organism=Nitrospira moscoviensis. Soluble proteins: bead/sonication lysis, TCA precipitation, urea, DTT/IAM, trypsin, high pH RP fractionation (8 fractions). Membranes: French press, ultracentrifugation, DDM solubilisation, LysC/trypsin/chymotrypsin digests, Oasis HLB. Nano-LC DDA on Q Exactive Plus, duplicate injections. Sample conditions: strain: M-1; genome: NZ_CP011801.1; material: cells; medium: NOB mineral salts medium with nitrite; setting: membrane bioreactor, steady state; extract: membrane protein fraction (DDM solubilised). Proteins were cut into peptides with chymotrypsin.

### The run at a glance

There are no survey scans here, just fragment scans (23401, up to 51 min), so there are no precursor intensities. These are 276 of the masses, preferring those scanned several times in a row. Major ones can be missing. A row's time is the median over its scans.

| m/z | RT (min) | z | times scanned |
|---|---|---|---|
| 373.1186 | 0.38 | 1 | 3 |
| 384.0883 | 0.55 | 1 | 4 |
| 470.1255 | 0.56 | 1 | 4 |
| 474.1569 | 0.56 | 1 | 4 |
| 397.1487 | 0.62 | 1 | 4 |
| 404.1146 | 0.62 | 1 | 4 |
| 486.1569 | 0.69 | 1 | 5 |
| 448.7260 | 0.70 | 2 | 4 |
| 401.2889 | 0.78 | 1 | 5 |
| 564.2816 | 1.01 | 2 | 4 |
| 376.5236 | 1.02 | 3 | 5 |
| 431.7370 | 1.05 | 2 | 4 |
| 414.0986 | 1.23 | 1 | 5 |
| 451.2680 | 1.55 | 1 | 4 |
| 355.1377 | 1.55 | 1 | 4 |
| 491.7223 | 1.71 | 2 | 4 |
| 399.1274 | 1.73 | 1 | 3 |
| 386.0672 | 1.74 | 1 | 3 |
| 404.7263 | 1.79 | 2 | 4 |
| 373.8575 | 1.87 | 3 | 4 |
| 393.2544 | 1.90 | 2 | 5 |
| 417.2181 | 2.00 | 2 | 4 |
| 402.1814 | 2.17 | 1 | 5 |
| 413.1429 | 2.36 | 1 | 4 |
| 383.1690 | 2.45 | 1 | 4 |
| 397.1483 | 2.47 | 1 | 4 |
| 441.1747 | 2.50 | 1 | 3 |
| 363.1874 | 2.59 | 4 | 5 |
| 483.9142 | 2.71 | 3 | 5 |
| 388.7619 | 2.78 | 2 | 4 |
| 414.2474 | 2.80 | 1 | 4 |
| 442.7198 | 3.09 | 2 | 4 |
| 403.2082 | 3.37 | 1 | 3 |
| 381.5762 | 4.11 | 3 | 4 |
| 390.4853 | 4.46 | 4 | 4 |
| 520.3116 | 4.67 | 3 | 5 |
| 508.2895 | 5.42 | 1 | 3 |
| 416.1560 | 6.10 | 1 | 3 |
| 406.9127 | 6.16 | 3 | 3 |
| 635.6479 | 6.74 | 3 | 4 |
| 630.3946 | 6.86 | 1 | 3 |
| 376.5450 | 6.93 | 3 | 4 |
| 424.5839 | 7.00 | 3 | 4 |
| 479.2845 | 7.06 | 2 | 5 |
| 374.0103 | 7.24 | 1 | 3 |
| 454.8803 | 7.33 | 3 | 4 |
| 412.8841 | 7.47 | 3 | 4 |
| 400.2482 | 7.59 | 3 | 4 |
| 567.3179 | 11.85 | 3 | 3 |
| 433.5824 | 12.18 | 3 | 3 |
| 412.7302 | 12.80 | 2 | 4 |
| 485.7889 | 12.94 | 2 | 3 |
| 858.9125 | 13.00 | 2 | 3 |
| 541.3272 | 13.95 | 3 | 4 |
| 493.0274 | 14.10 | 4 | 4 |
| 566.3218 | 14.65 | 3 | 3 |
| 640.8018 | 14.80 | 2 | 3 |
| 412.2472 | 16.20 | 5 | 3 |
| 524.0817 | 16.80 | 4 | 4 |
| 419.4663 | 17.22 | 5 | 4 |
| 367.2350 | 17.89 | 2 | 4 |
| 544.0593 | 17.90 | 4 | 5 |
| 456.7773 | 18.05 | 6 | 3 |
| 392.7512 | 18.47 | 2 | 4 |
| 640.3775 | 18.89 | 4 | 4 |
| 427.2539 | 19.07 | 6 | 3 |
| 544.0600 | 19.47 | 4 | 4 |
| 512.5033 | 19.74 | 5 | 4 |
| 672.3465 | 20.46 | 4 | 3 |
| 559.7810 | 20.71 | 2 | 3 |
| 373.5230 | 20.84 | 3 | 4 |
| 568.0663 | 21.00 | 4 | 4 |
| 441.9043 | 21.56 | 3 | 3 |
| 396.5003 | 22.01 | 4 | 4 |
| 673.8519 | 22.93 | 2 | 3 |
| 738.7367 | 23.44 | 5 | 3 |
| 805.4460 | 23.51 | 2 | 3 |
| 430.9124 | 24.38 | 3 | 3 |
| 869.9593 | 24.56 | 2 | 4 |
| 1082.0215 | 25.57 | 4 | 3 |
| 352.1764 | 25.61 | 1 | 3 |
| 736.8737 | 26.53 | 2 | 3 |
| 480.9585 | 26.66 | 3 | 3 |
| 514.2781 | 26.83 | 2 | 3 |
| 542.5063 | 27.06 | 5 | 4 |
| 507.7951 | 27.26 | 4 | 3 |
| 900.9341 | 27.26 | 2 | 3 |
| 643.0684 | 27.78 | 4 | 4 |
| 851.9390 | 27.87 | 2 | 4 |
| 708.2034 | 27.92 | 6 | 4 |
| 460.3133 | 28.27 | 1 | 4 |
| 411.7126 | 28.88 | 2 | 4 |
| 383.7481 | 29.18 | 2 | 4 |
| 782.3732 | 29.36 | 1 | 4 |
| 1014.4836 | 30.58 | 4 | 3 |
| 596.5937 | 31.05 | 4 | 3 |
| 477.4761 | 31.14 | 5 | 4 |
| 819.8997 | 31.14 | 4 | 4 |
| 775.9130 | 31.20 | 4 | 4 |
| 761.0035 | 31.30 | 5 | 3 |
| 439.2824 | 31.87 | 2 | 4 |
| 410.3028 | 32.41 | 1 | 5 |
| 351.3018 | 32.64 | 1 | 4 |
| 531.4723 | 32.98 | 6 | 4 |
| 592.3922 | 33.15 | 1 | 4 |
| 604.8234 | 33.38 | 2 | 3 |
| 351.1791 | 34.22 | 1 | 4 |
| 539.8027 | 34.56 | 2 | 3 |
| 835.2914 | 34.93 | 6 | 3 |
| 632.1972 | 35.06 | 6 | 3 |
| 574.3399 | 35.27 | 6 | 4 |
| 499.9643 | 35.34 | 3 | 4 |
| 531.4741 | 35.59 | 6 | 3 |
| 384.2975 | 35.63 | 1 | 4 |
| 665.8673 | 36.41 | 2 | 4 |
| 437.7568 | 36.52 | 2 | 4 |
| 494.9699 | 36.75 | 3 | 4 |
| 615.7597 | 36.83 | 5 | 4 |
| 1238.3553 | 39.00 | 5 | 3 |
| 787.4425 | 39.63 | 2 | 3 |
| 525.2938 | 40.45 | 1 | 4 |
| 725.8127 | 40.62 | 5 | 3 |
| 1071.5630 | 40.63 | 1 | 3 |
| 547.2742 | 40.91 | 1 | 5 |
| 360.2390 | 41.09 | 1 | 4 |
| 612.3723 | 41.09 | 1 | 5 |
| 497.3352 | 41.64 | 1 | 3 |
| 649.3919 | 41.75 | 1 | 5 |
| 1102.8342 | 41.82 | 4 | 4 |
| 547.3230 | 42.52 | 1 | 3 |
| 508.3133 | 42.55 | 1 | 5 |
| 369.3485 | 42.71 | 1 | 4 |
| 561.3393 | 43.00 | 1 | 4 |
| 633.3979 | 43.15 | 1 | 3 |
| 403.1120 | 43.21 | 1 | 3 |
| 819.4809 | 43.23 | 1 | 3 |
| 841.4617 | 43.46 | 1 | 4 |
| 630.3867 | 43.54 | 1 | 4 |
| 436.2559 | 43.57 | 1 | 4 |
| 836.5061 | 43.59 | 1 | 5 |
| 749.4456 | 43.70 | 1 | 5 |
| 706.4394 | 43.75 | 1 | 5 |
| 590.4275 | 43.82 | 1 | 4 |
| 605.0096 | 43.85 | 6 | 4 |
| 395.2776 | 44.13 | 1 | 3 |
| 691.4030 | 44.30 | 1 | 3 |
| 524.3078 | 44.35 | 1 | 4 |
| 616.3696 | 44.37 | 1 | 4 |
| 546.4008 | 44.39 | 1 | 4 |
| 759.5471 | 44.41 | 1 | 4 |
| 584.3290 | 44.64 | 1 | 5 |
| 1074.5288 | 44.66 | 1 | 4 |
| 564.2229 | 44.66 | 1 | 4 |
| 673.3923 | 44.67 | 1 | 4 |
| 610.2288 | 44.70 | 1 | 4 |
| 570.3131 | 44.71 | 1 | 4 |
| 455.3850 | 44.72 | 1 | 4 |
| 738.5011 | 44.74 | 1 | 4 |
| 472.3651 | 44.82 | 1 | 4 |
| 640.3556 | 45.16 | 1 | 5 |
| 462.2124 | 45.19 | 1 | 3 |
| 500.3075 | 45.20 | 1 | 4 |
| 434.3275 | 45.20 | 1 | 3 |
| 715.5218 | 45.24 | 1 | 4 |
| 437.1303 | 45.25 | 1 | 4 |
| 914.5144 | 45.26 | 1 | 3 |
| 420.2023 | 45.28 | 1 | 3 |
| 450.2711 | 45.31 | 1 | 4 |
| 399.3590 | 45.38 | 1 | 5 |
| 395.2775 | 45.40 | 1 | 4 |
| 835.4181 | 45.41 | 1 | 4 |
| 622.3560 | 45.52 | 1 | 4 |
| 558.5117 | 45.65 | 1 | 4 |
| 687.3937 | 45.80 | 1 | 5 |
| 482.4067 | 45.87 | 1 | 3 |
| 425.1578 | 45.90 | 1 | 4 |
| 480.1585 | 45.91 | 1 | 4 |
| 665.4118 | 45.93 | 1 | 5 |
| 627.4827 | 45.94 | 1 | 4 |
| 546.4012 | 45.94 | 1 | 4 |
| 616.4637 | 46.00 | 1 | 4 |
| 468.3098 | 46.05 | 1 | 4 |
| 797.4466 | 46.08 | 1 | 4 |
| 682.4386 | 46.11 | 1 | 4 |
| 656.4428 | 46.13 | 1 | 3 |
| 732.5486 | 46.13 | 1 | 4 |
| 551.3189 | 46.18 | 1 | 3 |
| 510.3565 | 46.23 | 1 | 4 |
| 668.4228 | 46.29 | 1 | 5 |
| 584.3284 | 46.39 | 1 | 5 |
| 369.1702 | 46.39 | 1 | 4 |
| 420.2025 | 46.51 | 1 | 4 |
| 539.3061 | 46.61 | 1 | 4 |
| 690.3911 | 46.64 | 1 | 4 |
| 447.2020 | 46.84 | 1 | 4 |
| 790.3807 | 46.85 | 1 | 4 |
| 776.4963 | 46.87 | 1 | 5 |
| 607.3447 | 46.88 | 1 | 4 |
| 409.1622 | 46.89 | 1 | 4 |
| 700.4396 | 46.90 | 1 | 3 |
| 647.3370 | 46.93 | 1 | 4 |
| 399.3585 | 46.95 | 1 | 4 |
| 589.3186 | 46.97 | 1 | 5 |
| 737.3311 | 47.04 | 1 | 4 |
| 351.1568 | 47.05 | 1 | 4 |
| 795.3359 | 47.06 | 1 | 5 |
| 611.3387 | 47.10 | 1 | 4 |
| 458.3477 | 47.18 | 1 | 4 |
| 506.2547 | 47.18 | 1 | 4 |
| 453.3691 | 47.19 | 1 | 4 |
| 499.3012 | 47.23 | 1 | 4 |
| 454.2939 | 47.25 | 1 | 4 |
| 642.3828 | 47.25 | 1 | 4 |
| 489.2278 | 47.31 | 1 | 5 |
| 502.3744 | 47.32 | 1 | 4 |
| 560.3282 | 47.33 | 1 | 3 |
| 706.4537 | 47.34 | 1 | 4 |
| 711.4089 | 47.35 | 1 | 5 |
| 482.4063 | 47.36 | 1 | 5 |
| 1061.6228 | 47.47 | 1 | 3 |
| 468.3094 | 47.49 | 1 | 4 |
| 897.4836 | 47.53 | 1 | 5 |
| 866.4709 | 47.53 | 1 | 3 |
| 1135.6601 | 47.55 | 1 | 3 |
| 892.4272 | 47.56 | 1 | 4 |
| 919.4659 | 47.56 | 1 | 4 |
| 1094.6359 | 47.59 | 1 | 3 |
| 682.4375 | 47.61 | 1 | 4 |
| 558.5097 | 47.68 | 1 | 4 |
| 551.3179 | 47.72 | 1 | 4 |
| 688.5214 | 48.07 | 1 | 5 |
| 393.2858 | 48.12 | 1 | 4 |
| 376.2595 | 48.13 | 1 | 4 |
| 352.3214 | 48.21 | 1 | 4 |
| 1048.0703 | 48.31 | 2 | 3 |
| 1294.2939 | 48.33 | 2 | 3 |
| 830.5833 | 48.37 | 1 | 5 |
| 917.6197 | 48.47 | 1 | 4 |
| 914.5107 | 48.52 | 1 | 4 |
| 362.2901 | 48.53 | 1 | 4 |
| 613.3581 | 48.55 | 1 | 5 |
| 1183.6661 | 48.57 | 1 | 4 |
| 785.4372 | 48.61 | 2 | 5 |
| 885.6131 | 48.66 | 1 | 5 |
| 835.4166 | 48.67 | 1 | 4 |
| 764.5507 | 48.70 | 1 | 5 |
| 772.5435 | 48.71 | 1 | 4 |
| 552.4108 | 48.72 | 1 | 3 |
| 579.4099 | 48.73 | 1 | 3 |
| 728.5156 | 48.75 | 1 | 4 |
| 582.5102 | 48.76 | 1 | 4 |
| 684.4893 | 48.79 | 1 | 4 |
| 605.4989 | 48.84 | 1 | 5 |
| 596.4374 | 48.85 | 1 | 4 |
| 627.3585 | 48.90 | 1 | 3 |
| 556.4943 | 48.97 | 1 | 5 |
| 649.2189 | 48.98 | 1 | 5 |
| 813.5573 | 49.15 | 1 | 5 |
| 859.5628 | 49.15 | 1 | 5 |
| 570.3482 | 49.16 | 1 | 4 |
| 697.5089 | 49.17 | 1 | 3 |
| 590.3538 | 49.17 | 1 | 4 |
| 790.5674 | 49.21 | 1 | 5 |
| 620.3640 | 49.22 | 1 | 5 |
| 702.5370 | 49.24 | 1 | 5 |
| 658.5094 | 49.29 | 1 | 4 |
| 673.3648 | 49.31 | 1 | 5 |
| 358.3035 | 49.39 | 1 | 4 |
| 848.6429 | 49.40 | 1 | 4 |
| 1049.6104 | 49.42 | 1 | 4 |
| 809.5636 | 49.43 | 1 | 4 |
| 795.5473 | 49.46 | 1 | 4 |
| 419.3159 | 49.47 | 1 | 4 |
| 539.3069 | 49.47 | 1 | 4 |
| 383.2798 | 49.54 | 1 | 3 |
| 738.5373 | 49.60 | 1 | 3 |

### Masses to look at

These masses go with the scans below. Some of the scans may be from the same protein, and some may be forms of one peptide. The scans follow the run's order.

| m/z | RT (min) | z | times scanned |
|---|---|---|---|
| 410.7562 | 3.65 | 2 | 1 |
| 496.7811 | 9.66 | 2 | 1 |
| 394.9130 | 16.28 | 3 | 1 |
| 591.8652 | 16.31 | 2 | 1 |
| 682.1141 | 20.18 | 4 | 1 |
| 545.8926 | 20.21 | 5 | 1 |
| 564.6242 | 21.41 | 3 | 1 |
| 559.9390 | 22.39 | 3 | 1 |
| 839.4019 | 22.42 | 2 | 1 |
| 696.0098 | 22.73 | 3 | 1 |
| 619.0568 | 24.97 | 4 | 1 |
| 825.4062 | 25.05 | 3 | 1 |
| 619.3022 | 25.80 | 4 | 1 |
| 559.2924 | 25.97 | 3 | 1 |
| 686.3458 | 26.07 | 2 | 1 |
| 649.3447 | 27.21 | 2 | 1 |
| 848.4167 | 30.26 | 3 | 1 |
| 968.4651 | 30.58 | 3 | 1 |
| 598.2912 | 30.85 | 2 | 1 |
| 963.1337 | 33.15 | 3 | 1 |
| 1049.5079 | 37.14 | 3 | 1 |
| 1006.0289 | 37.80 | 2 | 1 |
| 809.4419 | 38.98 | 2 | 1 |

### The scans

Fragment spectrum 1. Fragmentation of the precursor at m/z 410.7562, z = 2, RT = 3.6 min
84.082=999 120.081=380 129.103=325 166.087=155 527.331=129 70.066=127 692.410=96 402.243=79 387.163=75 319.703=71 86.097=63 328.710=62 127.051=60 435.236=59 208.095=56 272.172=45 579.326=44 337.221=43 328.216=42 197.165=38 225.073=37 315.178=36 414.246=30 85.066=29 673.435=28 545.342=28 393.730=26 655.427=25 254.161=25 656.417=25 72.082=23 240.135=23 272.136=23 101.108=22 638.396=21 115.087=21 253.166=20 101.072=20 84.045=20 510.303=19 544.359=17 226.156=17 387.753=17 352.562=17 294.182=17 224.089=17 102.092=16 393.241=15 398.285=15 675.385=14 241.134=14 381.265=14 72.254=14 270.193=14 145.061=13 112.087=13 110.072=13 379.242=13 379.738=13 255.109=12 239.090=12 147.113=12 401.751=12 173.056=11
Best match: KLRGVTF (75%); else none of these (25%)
Peak labels: 166.087 is y1; 579.326 is y5; 692.410 is y6; 398.285 is b3; 655.427 is b6; 328.216 is b6^2; 675.385 is y6-NH3; 381.265 is b3-NH3; 638.396 is b6-NH3; 319.703 is b6-NH3^2; 101.108 is a1; 401.751 is precursor-H2O^2; 402.243 is precursor-NH3^2; 414.246 is RGVT internal; 72.082 is imm. V; 84.082 is imm. K-NH3; 86.097 is imm. L/I; 112.087 is imm. R-NH3; 120.081 is imm. F

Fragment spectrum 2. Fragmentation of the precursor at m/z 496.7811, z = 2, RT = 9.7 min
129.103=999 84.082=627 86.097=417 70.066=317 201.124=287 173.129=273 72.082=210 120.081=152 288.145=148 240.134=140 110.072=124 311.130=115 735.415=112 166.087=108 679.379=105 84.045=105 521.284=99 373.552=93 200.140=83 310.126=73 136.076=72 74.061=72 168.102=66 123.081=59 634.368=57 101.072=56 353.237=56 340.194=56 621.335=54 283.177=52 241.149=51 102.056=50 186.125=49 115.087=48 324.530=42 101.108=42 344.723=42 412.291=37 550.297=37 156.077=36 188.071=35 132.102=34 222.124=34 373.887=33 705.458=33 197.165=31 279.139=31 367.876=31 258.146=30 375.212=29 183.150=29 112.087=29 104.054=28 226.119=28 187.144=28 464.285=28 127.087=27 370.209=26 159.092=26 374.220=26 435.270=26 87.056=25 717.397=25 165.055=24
Best match: EKTIARQF (75%); else none of these (25%)
Peak labels: 166.087 is y1; 521.284 is y4; 634.368 is y5; 735.415 is y6; 258.146 is b2; 240.134 is b2-H2O; 102.056 is a1; 74.061 is imm. T; 84.045 is imm. E-H2O; 84.082 is imm. K-NH3; 86.097 is imm. L/I; 101.072 is imm. Q; 101.108 is imm. K; 112.087 is imm. R-NH3; 120.081 is imm. F

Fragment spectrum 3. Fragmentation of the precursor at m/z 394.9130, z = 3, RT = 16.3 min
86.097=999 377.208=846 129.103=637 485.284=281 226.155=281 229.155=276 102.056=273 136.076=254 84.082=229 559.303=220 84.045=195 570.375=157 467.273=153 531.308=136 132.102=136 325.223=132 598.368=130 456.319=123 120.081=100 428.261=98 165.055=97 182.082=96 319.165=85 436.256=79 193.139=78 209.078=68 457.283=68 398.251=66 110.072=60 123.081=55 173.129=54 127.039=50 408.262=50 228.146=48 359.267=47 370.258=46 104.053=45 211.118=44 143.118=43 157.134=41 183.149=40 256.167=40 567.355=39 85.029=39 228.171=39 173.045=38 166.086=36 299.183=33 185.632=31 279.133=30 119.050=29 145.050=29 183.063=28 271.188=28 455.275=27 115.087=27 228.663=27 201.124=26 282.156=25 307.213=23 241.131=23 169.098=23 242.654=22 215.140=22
Best match: ARAVSIEPKVL (99%)
Peak labels: 132.102 is y1; 359.267 is y3; 456.319 is y4; 228.663 is y4^2; 228.146 is b2; 299.183 is b3; 398.251 is b4; 485.284 is b5; 598.368 is b6; 567.355 is y5-H2O; 211.118 is b2-NH3; 282.156 is b3-NH3; 467.273 is b5-H2O; 271.188 is a3; 370.258 is a4; 570.375 is a6; 325.223 is PKV internal; 84.045 is imm. E-H2O; 84.082 is imm. K-NH3; 86.097 is imm. L/I; 102.056 is imm. E

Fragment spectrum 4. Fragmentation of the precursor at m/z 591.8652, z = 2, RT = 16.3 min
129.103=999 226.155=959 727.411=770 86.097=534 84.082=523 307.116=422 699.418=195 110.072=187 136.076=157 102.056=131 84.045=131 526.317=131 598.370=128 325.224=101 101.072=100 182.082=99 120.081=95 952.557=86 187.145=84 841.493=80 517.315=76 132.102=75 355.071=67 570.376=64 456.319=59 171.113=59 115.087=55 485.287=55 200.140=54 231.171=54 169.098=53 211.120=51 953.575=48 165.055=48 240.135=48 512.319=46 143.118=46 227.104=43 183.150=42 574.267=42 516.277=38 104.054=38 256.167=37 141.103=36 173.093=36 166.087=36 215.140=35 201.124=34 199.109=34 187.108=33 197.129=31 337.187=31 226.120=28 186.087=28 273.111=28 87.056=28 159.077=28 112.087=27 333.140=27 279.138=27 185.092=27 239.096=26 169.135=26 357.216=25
The same neutral mass as scan 3, in a different charge state and at about the same time. Recurring here: scan 3's b5, b6, y1 and y4.
Best match: ARAVSIEPKVL (99%)
Peak labels: 132.102 is y1; 231.171 is y2; 456.319 is y4; 485.287 is b5; 598.370 is b6; 727.411 is b7; 952.557 is b9; 526.317 is b10^2; 211.120 is b2-NH3; 517.315 is b10-H2O^2; 570.376 is a6; 699.418 is a7; 325.224 is PKV internal; 84.045 is imm. E-H2O; 84.082 is imm. K-NH3; 86.097 is imm. L/I; 102.056 is imm. E; 112.087 is imm. R-NH3

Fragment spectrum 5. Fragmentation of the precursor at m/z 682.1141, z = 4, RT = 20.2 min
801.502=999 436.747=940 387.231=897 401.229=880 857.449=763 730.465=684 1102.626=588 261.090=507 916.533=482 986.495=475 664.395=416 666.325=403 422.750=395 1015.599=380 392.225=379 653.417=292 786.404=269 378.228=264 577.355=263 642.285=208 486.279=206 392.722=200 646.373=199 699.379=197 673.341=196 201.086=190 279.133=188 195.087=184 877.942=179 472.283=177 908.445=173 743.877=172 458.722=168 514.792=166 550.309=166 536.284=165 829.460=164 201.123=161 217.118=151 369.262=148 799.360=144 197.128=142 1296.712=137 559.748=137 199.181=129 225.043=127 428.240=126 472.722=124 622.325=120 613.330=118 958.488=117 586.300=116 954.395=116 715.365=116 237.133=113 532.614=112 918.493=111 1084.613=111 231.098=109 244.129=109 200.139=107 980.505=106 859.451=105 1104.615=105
Best match: LVRHASHAVGAGSADGHSVDAPVLVRF (99%)
Peak labels: 730.465 is y6; 801.502 is y7; 916.533 is y8; 1015.599 is y9; 1102.626 is y10; 1296.712 is y12; 877.942 is y18^2; 786.404 is y24^3; 369.262 is b3; 577.355 is b5; 664.395 is b6; 401.229 is b7^2; 436.747 is b8^2; 486.279 is b9^2; 514.792 is b10^2; 550.309 is b11^2; 622.325 is b13^2; 715.365 is b15^2; 743.877 is b16^2; 1084.613 is y10-H2O; 646.373 is b6-H2O; 392.225 is b7-H2O^2; 392.722 is b7-NH3^2; 428.240 is b8-NH3^2; 613.330 is b13-H2O^2; 195.087 is GH internal; 197.128 is PV internal

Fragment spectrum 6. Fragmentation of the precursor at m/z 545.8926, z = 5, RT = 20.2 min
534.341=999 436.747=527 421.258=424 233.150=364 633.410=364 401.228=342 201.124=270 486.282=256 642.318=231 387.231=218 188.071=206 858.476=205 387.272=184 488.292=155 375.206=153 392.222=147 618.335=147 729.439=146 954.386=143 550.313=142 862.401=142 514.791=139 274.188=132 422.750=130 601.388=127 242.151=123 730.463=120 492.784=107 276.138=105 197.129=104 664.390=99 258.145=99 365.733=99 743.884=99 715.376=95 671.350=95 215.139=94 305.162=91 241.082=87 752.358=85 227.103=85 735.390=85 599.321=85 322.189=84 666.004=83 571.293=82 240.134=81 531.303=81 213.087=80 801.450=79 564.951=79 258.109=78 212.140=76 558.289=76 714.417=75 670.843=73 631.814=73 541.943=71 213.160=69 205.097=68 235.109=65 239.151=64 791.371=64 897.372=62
Same neutral mass as scan 5, at another charge and at about the same time. Recurring here: that scan's b7^2, b8^2, b9^2, b10^2, b11^2, b15^2, b16^2 and y6.
Best match: LVRHASHAVGAGSADGHSVDAPVLVRF (99%)
Peak labels: 322.189 is y2; 421.258 is y3; 534.341 is y4; 633.410 is y5; 730.463 is y6; 365.733 is y6^2; 213.160 is b2; 664.390 is b6; 801.450 is b7; 401.228 is b7^2; 436.747 is b8^2; 486.282 is b9^2; 514.791 is b10^2; 550.313 is b11^2; 715.376 is b15^2; 743.884 is b16^2; 541.943 is b17^3; 642.318 is b20^3; 666.004 is b21^3; 305.162 is y2-NH3; 392.222 is b7-H2O^2; 197.129 is PV internal

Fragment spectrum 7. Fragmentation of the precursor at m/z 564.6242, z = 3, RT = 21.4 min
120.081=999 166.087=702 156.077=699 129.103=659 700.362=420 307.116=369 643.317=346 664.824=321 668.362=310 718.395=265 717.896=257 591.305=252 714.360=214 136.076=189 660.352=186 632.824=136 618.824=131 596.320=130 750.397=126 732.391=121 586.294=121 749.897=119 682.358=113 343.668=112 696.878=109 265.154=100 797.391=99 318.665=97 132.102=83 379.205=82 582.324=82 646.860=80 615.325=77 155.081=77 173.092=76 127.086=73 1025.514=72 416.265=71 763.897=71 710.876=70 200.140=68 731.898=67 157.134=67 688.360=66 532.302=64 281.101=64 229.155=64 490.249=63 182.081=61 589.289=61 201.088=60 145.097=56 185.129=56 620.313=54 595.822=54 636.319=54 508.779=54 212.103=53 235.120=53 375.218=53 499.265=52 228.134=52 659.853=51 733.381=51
Best match: GGREVSGPGLDRM[Oxidation]VVF (99%)
Peak labels: 166.087 is y1; 265.154 is y2; 499.265 is b5; 586.294 is b6; 643.317 is b7; 797.391 is b9; 1025.514 is b11; 591.305 is b12^2; 664.824 is b13^2; 714.360 is b14^2; 763.897 is b15^2; 718.395 is y6-CH4SO; 615.325 is a7; 212.103 is GPG internal; 120.081 is imm. F

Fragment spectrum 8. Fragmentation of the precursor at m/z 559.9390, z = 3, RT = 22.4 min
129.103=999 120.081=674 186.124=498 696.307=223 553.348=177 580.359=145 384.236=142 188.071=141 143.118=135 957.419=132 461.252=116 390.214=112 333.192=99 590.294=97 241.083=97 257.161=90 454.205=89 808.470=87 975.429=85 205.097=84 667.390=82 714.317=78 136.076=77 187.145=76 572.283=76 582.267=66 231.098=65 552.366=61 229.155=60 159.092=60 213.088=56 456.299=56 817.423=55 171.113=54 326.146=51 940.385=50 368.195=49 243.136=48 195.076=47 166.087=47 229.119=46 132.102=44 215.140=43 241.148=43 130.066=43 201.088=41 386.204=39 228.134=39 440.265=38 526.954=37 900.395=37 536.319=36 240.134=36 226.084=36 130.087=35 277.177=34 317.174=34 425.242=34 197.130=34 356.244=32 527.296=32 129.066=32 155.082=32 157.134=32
Best match: EEGRQNFGGIEAGKW (99%)
Peak labels: 205.097 is y1; 333.192 is y2; 390.214 is y3; 461.252 is y4; 590.294 is y5; 817.423 is y8; 714.317 is b6; 975.429 is b9; 572.283 is y5-H2O; 241.083 is b2-H2O; 454.205 is b4-H2O; 582.267 is b5-H2O; 696.307 is b6-H2O; 900.395 is b8-H2O; 957.419 is b9-H2O; 231.098 is a2; 228.134 is GGI internal; 257.161 is AGK internal; 386.204 is EAGK internal; 120.081 is imm. F; 159.092 is imm. W

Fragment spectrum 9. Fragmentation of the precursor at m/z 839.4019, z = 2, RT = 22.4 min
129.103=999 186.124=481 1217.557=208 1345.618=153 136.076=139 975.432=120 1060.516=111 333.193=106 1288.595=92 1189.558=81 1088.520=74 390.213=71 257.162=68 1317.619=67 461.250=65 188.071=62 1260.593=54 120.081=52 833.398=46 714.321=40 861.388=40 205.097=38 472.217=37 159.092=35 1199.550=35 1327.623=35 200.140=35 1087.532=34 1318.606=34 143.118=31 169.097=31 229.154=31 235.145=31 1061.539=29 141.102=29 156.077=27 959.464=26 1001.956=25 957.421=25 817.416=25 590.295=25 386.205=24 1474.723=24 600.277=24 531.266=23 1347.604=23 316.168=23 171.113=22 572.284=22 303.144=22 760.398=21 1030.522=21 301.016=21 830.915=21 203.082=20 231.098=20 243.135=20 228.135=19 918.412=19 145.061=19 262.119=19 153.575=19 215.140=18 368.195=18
Same neutral mass as scan 8, at another charge and at about the same time. Shared peaks include that scan's b6, b9, y1, y2, y3, y4, y5 and y8.
Best match: EEGRQNFGGIEAGKW (99%)
Peak labels: 205.097 is y1; 333.193 is y2; 390.213 is y3; 461.250 is y4; 590.295 is y5; 760.398 is y7; 817.416 is y8; 472.217 is b4; 600.277 is b5; 714.321 is b6; 861.388 is b7; 918.412 is b8; 975.432 is b9; 1088.520 is b10; 1217.557 is b11; 1288.595 is b12; 1345.618 is b13; 316.168 is y2-NH3; 572.284 is y5-H2O; 1060.516 is y10-H2O; 531.266 is y10-NH3^2; 1189.558 is y11-NH3; 957.421 is b9-H2O; 1199.550 is b11-H2O; 1327.623 is b13-H2O; 231.098 is a2; 833.398 is a7; 1260.593 is a12; 1317.619 is a13; 228.135 is GGI internal; 257.162 is AGK internal; 262.119 is FGG internal; 386.205 is EAGK internal; 120.081 is imm. F; 159.092 is imm. W

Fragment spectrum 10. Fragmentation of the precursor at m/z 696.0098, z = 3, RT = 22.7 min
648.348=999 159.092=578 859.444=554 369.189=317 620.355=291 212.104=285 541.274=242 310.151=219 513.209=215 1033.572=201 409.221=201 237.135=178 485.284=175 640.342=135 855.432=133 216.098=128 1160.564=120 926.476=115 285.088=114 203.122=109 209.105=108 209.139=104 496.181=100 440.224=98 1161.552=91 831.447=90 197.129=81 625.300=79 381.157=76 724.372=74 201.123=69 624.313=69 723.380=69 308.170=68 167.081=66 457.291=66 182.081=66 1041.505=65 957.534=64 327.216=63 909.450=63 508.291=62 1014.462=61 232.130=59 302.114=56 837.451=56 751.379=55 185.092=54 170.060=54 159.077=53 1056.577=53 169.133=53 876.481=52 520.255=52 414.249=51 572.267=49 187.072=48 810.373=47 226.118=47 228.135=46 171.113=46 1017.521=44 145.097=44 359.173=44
Best match: AVRSAYPNWDASQVTAHVN (99%)
Peak labels: 232.130 is y2; 369.189 is y3; 440.224 is y4; 541.274 is y5; 640.342 is y6; 855.432 is y8; 926.476 is y9; 1041.505 is y10; 171.113 is b2; 327.216 is b3; 414.249 is b4; 485.284 is b5; 648.348 is b6; 859.444 is b8; 212.104 is y4-NH3^2; 751.379 is y7-NH3; 909.450 is y9-NH3; 572.267 is b10-NH3^2; 457.291 is a5; 620.355 is a6; 831.447 is a8; 159.077 is SA internal; 187.072 is DA internal; 201.123 is VT internal; 209.105 is AH internal; 209.139 is HV-CO internal; 216.098 is SQ internal; 228.135 is QV internal; 237.135 is HV internal; 302.114 is WD internal; 308.170 is AHV internal; 310.151 is TAH internal; 409.221 is VTAH internal; 513.209 is PNWD internal; 159.092 is imm. W

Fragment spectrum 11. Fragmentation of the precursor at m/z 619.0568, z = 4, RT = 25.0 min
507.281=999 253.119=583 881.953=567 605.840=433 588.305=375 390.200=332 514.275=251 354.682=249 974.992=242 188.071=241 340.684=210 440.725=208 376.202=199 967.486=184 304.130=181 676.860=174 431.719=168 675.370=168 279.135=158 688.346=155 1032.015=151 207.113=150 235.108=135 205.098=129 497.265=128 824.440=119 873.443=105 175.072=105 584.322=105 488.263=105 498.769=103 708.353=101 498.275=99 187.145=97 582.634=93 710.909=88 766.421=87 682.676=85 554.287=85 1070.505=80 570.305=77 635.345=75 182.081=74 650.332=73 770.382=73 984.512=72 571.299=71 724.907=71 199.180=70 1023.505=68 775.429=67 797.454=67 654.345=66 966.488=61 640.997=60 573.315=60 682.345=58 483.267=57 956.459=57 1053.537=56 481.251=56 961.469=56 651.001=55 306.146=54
Best match: KRNDGHATINGLRVDDWNASSF (99%)
Peak labels: 253.119 is y2; 514.275 is b4; 571.299 is b5; 708.353 is b6; 354.682 is b6^2; 390.200 is b7^2; 440.725 is b8^2; 497.265 is b9^2; 554.287 is b10^2; 824.440 is b15^2; 881.953 is b16^2; 588.305 is b16^3; 974.992 is b17^2; 650.332 is b17^3; 1032.015 is b18^2; 688.346 is b18^3; 235.108 is y2-H2O; 431.719 is b8-H2O^2; 488.263 is b9-H2O^2; 873.443 is b16-NH3^2; 966.488 is b17-NH3^2; 1023.505 is b18-NH3^2; 175.072 is SS internal

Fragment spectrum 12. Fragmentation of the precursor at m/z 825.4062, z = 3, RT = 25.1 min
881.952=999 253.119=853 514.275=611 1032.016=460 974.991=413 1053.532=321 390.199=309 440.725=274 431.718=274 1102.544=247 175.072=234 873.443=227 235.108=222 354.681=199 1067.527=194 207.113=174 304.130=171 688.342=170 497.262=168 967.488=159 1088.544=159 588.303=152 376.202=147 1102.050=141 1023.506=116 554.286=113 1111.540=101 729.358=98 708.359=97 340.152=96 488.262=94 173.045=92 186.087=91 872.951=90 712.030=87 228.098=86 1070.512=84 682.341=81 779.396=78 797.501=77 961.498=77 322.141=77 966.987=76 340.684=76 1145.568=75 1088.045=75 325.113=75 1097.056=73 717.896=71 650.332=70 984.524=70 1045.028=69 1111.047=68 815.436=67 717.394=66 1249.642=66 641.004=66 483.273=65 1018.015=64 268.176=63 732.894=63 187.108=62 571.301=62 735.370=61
Best match: KRNDGHATINGLRVDDWNASSF via the M+1 peak (99%)
Peak labels: 253.119 is y2; 340.152 is y3; 514.275 is b4; 571.301 is b5; 708.359 is b6; 354.681 is b6^2; 779.396 is b7; 390.199 is b7^2; 440.725 is b8^2; 497.262 is b9^2; 554.286 is b10^2; 717.394 is b13^2; 881.952 is b16^2; 974.991 is b17^2; 1032.016 is b18^2; 1067.527 is b19^2; 1111.047 is b20^2; 235.108 is y2-H2O; 322.141 is y3-H2O; 268.176 is b2-NH3; 431.718 is b8-H2O^2; 488.262 is b9-H2O^2; 815.436 is b15-H2O^2; 872.951 is b16-H2O^2; 873.443 is b16-NH3^2; 1023.506 is b18-NH3^2; 1102.050 is b20-H2O^2; 1102.544 is b20-NH3^2; 1145.568 is b21-H2O^2; 175.072 is SS internal; 186.087 is NA internal; 717.896 is b13^2 M+1; 1111.540 is b20^2 M+1

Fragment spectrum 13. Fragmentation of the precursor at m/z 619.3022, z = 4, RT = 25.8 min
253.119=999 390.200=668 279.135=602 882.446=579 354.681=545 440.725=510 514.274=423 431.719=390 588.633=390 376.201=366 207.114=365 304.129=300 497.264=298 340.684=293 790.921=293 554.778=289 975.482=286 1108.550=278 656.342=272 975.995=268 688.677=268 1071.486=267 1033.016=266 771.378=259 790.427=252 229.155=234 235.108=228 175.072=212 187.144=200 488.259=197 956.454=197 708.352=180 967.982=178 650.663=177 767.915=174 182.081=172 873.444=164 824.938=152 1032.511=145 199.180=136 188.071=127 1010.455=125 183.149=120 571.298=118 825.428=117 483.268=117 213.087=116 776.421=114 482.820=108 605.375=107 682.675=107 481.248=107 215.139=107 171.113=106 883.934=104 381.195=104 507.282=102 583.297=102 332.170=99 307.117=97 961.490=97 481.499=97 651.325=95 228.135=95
Compared with scan 11, the neutral mass is about 0.98 Da heavier. Shared peaks include that scan's b4, b5, b6, b6^2, b7^2, b8^2, b9^2 and y2. Moved by the same mass, divided by the ion's charge: that scan's b10^2 to 554.778, b15^2 to 824.938, b16^2 to 882.446, b16^3 to 588.633, b17^2 to 975.482.
Best match: KRNDGHATIN[Deamidated]GLRVDDWNASSF (98%)
Peak labels: 253.119 is y2; 883.934 is y16^2; 514.274 is b4; 571.298 is b5; 708.352 is b6; 354.681 is b6^2; 390.200 is b7^2; 440.725 is b8^2; 497.264 is b9^2; 1108.550 is b10; 554.778 is b10^2; 583.297 is b11^2; 824.938 is b15^2; 882.446 is b16^2; 588.633 is b16^3; 975.482 is b17^2; 650.663 is b17^3; 1032.511 is b18^2; 688.677 is b18^3; 235.108 is y2-H2O; 381.195 is b7-H2O^2; 431.719 is b8-H2O^2; 488.259 is b9-H2O^2; 873.444 is b16-H2O^2; 171.113 is GL internal; 175.072 is SS internal; 187.144 is TI-CO internal; 215.139 is TI internal; 1033.016 is b18^2 M+1

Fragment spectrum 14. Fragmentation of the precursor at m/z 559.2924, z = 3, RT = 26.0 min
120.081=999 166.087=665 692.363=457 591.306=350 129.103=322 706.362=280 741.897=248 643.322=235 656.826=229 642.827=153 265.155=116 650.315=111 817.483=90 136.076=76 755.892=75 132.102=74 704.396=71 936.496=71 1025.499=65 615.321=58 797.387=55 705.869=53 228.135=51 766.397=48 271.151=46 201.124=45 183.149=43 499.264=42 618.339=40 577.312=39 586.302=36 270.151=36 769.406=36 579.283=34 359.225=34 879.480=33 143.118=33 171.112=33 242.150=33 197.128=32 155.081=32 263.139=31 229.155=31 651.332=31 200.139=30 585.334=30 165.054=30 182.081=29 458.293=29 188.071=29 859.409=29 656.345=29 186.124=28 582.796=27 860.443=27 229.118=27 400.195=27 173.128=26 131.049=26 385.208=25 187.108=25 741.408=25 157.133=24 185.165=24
Against scan 7, the neutral mass is about 16.00 Da lighter. The peaks in common include that scan's b5, b6, b7, b9, b11, b12^2, y1 and y2. Shifted by that mass, divided by the ion's charge: scan 7's b13^2 to 656.826, b14^2 to 706.362, b15^2 to 755.892.
Best match: GGREVSGPGLDRMVVF (99%)
Peak labels: 166.087 is y1; 265.155 is y2; 766.397 is y6; 879.480 is y7; 936.496 is y8; 271.151 is b3; 400.195 is b4; 499.264 is b5; 586.302 is b6; 643.322 is b7; 797.387 is b9; 1025.499 is b11; 591.306 is b12^2; 656.826 is b13^2; 706.362 is b14^2; 755.892 is b15^2; 582.796 is b12-NH3^2; 615.321 is a7; 143.118 is GL-CO internal; 155.081 is GP internal; 171.112 is GL internal; 187.108 is VS internal; 201.124 is EV-CO internal; 229.118 is EV internal; 120.081 is imm. F

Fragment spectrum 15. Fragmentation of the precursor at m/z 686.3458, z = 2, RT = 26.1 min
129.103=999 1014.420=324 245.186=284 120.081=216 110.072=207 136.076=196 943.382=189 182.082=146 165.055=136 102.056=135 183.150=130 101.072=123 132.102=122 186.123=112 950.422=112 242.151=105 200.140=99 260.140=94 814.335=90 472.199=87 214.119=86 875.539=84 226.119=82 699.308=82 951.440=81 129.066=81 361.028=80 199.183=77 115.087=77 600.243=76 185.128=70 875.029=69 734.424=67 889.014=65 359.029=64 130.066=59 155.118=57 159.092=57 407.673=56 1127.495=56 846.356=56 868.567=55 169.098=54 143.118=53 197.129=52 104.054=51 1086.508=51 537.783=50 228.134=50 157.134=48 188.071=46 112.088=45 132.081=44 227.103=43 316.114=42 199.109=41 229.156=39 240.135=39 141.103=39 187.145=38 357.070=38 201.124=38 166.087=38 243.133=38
Best match: M[Oxidation]VTHDVDEAILL (98%)
Peak labels: 132.102 is y1; 245.186 is y2; 600.243 is b5; 699.308 is b6; 814.335 is b7; 407.673 is b7^2; 943.382 is b8; 472.199 is b8^2; 1014.420 is b9; 1127.495 is b10; 950.422 is b9-CH4SO; 316.114 is DEA internal; 102.056 is imm. E; 104.054 is imm. M; 110.072 is imm. H

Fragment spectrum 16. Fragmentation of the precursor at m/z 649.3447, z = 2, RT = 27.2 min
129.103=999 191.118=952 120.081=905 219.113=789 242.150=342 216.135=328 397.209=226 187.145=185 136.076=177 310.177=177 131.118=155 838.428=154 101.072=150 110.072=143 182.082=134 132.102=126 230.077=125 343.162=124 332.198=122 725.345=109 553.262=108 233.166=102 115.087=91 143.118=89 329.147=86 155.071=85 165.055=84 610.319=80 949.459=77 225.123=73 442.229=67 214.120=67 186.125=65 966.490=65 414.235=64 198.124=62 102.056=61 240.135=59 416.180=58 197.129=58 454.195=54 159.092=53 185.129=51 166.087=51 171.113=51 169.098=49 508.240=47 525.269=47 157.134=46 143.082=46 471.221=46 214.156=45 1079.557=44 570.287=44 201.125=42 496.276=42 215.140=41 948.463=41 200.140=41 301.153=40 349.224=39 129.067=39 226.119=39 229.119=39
Best match: AFLQIDNVSKY (99%)
Peak labels: 182.082 is y1; 310.177 is y2; 397.209 is y3; 496.276 is y4; 610.319 is y5; 725.345 is y6; 838.428 is y7; 966.490 is y8; 219.113 is b2; 332.198 is b3; 949.459 is y8-NH3; 191.118 is a2; 186.125 is NV-CO internal; 198.124 is SK-H2O internal; 201.125 is ID-CO internal; 214.120 is NV internal; 214.156 is LQ-CO internal; 216.135 is SK internal; 229.119 is ID internal; 230.077 is DN internal; 242.150 is LQ internal; 301.153 is NVS internal; 329.147 is DNV internal; 343.162 is IDN internal; 416.180 is DNVS internal; 442.229 is IDNV internal; 471.221 is QIDN internal; 101.072 is imm. Q; 120.081 is imm. F; 136.076 is imm. Y

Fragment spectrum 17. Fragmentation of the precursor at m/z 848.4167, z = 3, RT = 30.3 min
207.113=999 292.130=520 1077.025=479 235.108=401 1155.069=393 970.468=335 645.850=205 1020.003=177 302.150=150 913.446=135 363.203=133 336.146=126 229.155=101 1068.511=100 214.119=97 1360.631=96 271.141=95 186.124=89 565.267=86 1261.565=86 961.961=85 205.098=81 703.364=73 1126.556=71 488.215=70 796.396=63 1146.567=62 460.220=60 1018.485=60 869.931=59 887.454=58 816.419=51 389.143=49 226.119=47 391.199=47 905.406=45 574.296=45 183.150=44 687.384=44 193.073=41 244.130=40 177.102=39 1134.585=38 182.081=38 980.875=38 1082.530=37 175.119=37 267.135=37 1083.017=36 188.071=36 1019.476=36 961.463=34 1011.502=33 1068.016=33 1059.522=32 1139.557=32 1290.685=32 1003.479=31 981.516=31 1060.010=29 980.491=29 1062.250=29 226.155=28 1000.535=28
Best match: SFGVNVNSFGEDRGVGRISPSNTF (99%)
Peak labels: 267.135 is y2; 565.267 is y5; 1134.585 is y11; 1290.685 is y12; 645.850 is y12^2; 703.364 is y13^2; 796.396 is y15^2; 869.931 is y16^2; 913.446 is y17^2; 970.468 is y18^2; 1020.003 is y19^2; 1077.025 is y20^2; 1126.556 is y21^2; 1155.069 is y22^2; 235.108 is b2; 292.130 is b3; 391.199 is b4; 961.961 is y18-NH3^2; 1068.016 is y20-H2O^2; 1068.511 is y20-NH3^2; 488.215 is b5-NH3; 207.113 is a2; 363.203 is a4; 177.102 is FG-CO internal; 186.124 is VN-CO internal; 205.098 is FG internal; 214.119 is VN internal; 271.141 is GVN internal

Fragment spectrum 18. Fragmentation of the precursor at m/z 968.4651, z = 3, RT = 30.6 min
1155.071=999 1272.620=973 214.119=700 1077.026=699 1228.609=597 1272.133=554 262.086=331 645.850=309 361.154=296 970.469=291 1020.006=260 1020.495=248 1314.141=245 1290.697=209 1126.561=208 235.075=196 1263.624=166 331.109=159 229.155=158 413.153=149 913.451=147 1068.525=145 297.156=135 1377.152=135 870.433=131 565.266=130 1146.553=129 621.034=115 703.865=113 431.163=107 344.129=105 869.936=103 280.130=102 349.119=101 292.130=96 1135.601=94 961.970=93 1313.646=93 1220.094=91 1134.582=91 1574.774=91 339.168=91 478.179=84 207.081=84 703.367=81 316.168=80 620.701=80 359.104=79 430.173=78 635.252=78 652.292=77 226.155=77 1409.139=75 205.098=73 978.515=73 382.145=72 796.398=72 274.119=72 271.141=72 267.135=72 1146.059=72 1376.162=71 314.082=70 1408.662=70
Compared with scan 17, the neutral mass is about 360.15 Da heavier. The peaks in common include scan 17's y13^2, y15^2, y16^2, y17^2, y18^2, y19^2, y20^2 and y22^2.
Best match: VNM[Oxidation]SFGVNVNSFGEDRGVGRISPSNTF (99%)
Peak labels: 267.135 is y2; 565.266 is y5; 652.292 is y6; 978.515 is y9; 1134.582 is y11; 1290.697 is y12; 645.850 is y12^2; 703.367 is y13^2; 796.398 is y15^2; 869.936 is y16^2; 913.451 is y17^2; 970.469 is y18^2; 1020.006 is y19^2; 1077.026 is y20^2; 1155.071 is y22^2; 1228.609 is y23^2; 1272.133 is y24^2; 214.119 is b2; 361.154 is b3; 1126.561 is b21^2; 1574.774 is y15-NH3; 961.970 is y18-NH3^2; 1068.525 is y20-NH3^2; 1146.059 is y22-H2O^2; 1146.553 is y22-NH3^2; 1220.094 is y23-NH3^2; 1263.624 is y24-NH3^2; 297.156 is b3-CH4SO; 344.129 is b3-NH3; 430.173 is b4-H2O; 431.163 is b4-NH3; 635.252 is b6-NH3; 205.098 is FG internal; 207.081 is M[Oxidation]S-CO internal; 235.075 is M[Oxidation]S internal; 262.086 is NM[Oxidation] internal; 271.141 is GVN internal; 274.119 is SFG-H2O internal; 292.130 is SFG internal; 331.109 is NM[Oxidation]S-H2O internal; 349.119 is NM[Oxidation]S internal; 382.145 is M[Oxidation]SF internal; 703.865 is y13^2 M+1; 870.433 is y16^2 M+1

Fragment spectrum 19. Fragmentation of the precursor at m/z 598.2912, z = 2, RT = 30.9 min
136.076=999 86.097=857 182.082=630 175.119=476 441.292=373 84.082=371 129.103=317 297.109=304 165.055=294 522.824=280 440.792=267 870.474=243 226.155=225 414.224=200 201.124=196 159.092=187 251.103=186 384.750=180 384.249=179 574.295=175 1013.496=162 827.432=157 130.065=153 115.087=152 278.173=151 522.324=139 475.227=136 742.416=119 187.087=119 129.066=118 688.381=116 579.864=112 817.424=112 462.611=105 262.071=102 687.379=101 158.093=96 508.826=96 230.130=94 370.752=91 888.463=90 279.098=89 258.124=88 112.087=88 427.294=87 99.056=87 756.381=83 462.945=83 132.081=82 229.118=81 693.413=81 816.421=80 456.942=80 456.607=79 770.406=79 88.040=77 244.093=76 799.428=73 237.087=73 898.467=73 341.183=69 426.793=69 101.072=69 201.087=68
Best match: AWRLGWGADY via the M+1 peak (99%)
Peak labels: 182.082 is y1; 297.109 is y2; 258.124 is b2; 414.224 is b3; 770.406 is b6; 827.432 is b7; 898.467 is b8; 1013.496 is b9; 279.098 is y2-H2O; 230.130 is a2; 742.416 is a6; 870.474 is a8; 244.093 is GAD internal; 86.097 is imm. L/I; 88.040 is imm. D; 112.087 is imm. R-NH3; 136.076 is imm. Y; 159.092 is imm. W

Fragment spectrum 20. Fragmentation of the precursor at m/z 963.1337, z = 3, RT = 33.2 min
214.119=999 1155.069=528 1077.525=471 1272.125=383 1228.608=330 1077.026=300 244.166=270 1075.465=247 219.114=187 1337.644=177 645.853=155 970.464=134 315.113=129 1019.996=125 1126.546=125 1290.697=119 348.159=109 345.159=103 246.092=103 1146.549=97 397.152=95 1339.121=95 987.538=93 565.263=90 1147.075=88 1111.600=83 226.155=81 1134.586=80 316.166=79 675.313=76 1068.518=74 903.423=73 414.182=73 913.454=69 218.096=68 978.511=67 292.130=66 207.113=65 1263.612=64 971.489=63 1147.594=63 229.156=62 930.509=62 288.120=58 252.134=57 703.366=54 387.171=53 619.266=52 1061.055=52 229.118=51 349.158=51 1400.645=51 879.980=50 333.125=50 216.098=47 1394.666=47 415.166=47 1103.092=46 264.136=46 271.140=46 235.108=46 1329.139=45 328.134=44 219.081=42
Against scan 18, this peptide measures about 15.99 Da lighter. The peaks in common include that scan's y13^2, y17^2, y18^2, y19^2, y20^2, y22^2, y23^2 and y24^2. Moved by the same mass: scan 18's b3 to 345.159.
Best match: VNMSFGVNVNSFGEDRGVGRISPSNTF (99%)
Peak labels: 565.263 is y5; 978.511 is y9; 1134.586 is y11; 1290.697 is y12; 645.853 is y12^2; 703.366 is y13^2; 913.454 is y17^2; 970.464 is y18^2; 1019.996 is y19^2; 1077.026 is y20^2; 1155.069 is y22^2; 1228.608 is y23^2; 1272.125 is y24^2; 1337.644 is y25^2; 1394.666 is y26^2; 214.119 is b2; 345.159 is b3; 1068.518 is y20-NH3^2; 1146.549 is y22-NH3^2; 1263.612 is y24-NH3^2; 1329.139 is y25-NH3^2; 328.134 is b3-NH3; 414.182 is b4-H2O; 415.166 is b4-NH3; 207.113 is SF-CO internal; 216.098 is NT internal; 218.096 is NM-CO internal; 219.081 is MS internal; 235.108 is SF internal; 246.092 is NM internal; 271.140 is GVN internal; 292.130 is SFG internal; 315.113 is NMS-H2O internal; 333.125 is NMS internal; 1077.525 is y20^2 M+1

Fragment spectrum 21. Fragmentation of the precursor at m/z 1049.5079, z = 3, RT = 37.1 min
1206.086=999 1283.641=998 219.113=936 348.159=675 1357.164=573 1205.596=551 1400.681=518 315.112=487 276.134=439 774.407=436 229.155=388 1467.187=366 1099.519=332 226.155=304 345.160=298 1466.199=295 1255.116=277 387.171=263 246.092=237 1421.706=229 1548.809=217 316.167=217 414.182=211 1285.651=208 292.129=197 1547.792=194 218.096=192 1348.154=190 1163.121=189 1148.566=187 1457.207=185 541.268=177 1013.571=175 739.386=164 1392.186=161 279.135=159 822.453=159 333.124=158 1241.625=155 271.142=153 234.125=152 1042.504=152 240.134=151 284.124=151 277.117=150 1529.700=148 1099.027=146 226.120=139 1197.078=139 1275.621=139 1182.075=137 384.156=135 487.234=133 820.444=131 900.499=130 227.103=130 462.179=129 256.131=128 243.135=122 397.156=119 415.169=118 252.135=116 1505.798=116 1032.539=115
Best match: VNMSFGVNVNSFGEDRGVGRISPSNTFAW via the M+2 peak (90%)
Peak labels: 276.134 is y2; 1547.792 is y14; 774.407 is y14^2; 1099.027 is y20^2; 1148.566 is y21^2; 1205.596 is y22^2; 1255.116 is y23^2; 1283.641 is y24^2; 1357.164 is y25^2; 1400.681 is y26^2; 1466.199 is y27^2; 345.160 is b3; 1197.078 is y22-NH3^2; 1348.154 is y25-H2O^2; 1457.207 is y27-H2O^2; 414.182 is b4-H2O; 415.169 is b4-NH3; 271.142 is GVN internal; 292.129 is SFG internal; 315.112 is NMS-H2O internal; 333.124 is NMS internal; 1099.519 is y20^2 M+1

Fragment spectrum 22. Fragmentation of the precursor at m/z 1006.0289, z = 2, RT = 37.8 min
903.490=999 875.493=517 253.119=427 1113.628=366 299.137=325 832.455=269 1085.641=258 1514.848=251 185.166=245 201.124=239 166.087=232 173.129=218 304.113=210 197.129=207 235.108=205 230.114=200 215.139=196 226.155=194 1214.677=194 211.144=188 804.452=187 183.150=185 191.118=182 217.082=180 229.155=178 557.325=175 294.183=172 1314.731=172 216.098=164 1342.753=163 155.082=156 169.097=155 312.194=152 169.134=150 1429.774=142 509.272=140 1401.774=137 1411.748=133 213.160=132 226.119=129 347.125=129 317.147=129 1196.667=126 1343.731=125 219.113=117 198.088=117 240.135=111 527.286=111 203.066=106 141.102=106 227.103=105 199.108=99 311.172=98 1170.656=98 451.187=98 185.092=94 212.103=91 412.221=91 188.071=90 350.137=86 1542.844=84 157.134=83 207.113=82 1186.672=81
Best match: VLGMRAGFAPLTQSITDSF (90%)
Peak labels: 166.087 is y1; 253.119 is y2; 213.160 is b2; 557.325 is b5; 832.455 is b8; 903.490 is b9; 1113.628 is b11; 1214.677 is b12; 1429.774 is b14; 1542.844 is b15; 235.108 is y2-H2O; 350.137 is y3-H2O; 451.187 is y4-H2O; 1196.667 is b12-H2O; 1411.748 is b14-H2O; 185.166 is a2; 804.452 is a8; 875.493 is a9; 1401.774 is a14; 1514.848 is a15; 294.183 is PLT-H2O internal; 299.137 is TQS-H2O internal; 304.113 is TDS internal; 312.194 is PLT internal; 317.147 is TQS internal; 527.286 is PLTQS internal

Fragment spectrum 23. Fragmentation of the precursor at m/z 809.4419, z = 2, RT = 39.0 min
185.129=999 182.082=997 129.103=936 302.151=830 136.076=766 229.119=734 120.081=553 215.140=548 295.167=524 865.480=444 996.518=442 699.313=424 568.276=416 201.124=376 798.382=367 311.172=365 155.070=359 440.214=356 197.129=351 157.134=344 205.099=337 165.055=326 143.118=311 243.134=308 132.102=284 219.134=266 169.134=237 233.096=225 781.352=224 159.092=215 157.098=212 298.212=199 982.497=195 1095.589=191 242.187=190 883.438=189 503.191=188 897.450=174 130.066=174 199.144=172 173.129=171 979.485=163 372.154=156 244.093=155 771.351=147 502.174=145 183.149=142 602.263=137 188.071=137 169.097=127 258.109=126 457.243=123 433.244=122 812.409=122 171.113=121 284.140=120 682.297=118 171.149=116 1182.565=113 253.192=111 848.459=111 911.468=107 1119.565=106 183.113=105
Best match: not identified

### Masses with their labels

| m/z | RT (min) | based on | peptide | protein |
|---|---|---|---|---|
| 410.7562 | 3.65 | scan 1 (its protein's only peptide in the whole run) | KLRGVTF (uncertain) | Putative PIN domain protein (A0A0K2GF04), if the peptide is right (rests on one peptide) |
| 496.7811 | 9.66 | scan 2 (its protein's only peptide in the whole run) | EKTIARQF (uncertain) | ymxG, if the peptide is right (rests on one peptide) |
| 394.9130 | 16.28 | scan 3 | ARAVSIEPKVL | ABC transporter, ATP-binding protein NrtD (A0A0K2G9Q5) |
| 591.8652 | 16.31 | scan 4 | ARAVSIEPKVL | ABC transporter, ATP-binding protein NrtD (A0A0K2G9Q5) |
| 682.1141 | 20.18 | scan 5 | LVRHASHAVGAGSADGHSVDAPVLVRF | ABC transporter, ATP-binding protein NrtD (A0A0K2G9Q5) |
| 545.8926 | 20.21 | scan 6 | LVRHASHAVGAGSADGHSVDAPVLVRF | ABC transporter, ATP-binding protein NrtD (A0A0K2G9Q5) |
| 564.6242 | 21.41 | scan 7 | GGREVSGPGLDRM[Oxidation]VVF | ABC transporter, ATP-binding protein NrtD (A0A0K2G9Q5) |
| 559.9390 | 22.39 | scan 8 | EEGRQNFGGIEAGKW | Outer membrane protein beta-barrel domain-containing protein (A0A0K2G798) |
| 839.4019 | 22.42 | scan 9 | EEGRQNFGGIEAGKW | Outer membrane protein beta-barrel domain-containing protein (A0A0K2G798) |
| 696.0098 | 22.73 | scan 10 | AVRSAYPNWDASQVTAHVN | ABC transporter, ATP-binding protein NrtD (A0A0K2G9Q5) |
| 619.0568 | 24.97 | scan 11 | KRNDGHATINGLRVDDWNASSF | Outer membrane protein beta-barrel domain-containing protein (A0A0K2G798) |
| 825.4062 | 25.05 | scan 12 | KRNDGHATINGLRVDDWNASSF via the M+1 peak | Outer membrane protein beta-barrel domain-containing protein (A0A0K2G798) |
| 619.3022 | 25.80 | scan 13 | KRNDGHATIN[Deamidated]GLRVDDWNASSF | Outer membrane protein beta-barrel domain-containing protein (A0A0K2G798) |
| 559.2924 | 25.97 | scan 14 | GGREVSGPGLDRMVVF | ABC transporter, ATP-binding protein NrtD (A0A0K2G9Q5) |
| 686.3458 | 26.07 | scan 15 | M[Oxidation]VTHDVDEAILL | ABC transporter, ATP-binding protein NrtD (A0A0K2G9Q5) |
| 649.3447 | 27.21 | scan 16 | AFLQIDNVSKY | ABC transporter, ATP-binding protein NrtD (A0A0K2G9Q5) |
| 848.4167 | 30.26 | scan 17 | SFGVNVNSFGEDRGVGRISPSNTF | Outer membrane protein beta-barrel domain-containing protein (A0A0K2G798) |
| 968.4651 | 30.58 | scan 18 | VNM[Oxidation]SFGVNVNSFGEDRGVGRISPSNTF | Outer membrane protein beta-barrel domain-containing protein (A0A0K2G798) |
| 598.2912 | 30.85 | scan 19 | AWRLGWGADY via the M+1 peak | Outer membrane protein beta-barrel domain-containing protein (A0A0K2G798) |
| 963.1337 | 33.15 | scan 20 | VNMSFGVNVNSFGEDRGVGRISPSNTF | Outer membrane protein beta-barrel domain-containing protein (A0A0K2G798) |
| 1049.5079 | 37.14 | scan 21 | VNMSFGVNVNSFGEDRGVGRISPSNTFAW via the M+2 peak | Outer membrane protein beta-barrel domain-containing protein (A0A0K2G798) |
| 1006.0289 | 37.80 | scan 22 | VLGMRAGFAPLTQSITDSF | Outer membrane protein beta-barrel domain-containing protein (A0A0K2G798) |
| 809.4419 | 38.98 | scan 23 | unknown | - |

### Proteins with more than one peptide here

- Scans 3, 4, 5, 6, 7, 10, 14, 15 and 16: 6 peptides of ABC transporter, ATP-binding protein NrtD (NITMOv2_1273, A0A0K2G9Q5). These scans cover residues 2-12, 69-84, 102-120, 150-160, 194-205 and 254-280 of its 280 residues.
- Scans 8, 9, 11, 12, 13, 17, 18, 19, 20, 21 and 22: 7 peptides of Outer membrane protein beta-barrel domain-containing protein (NITMOv2_0306, A0A0K2G798). These scans cover residues 30-63, 133-169 and 184-205 of its 215 residues.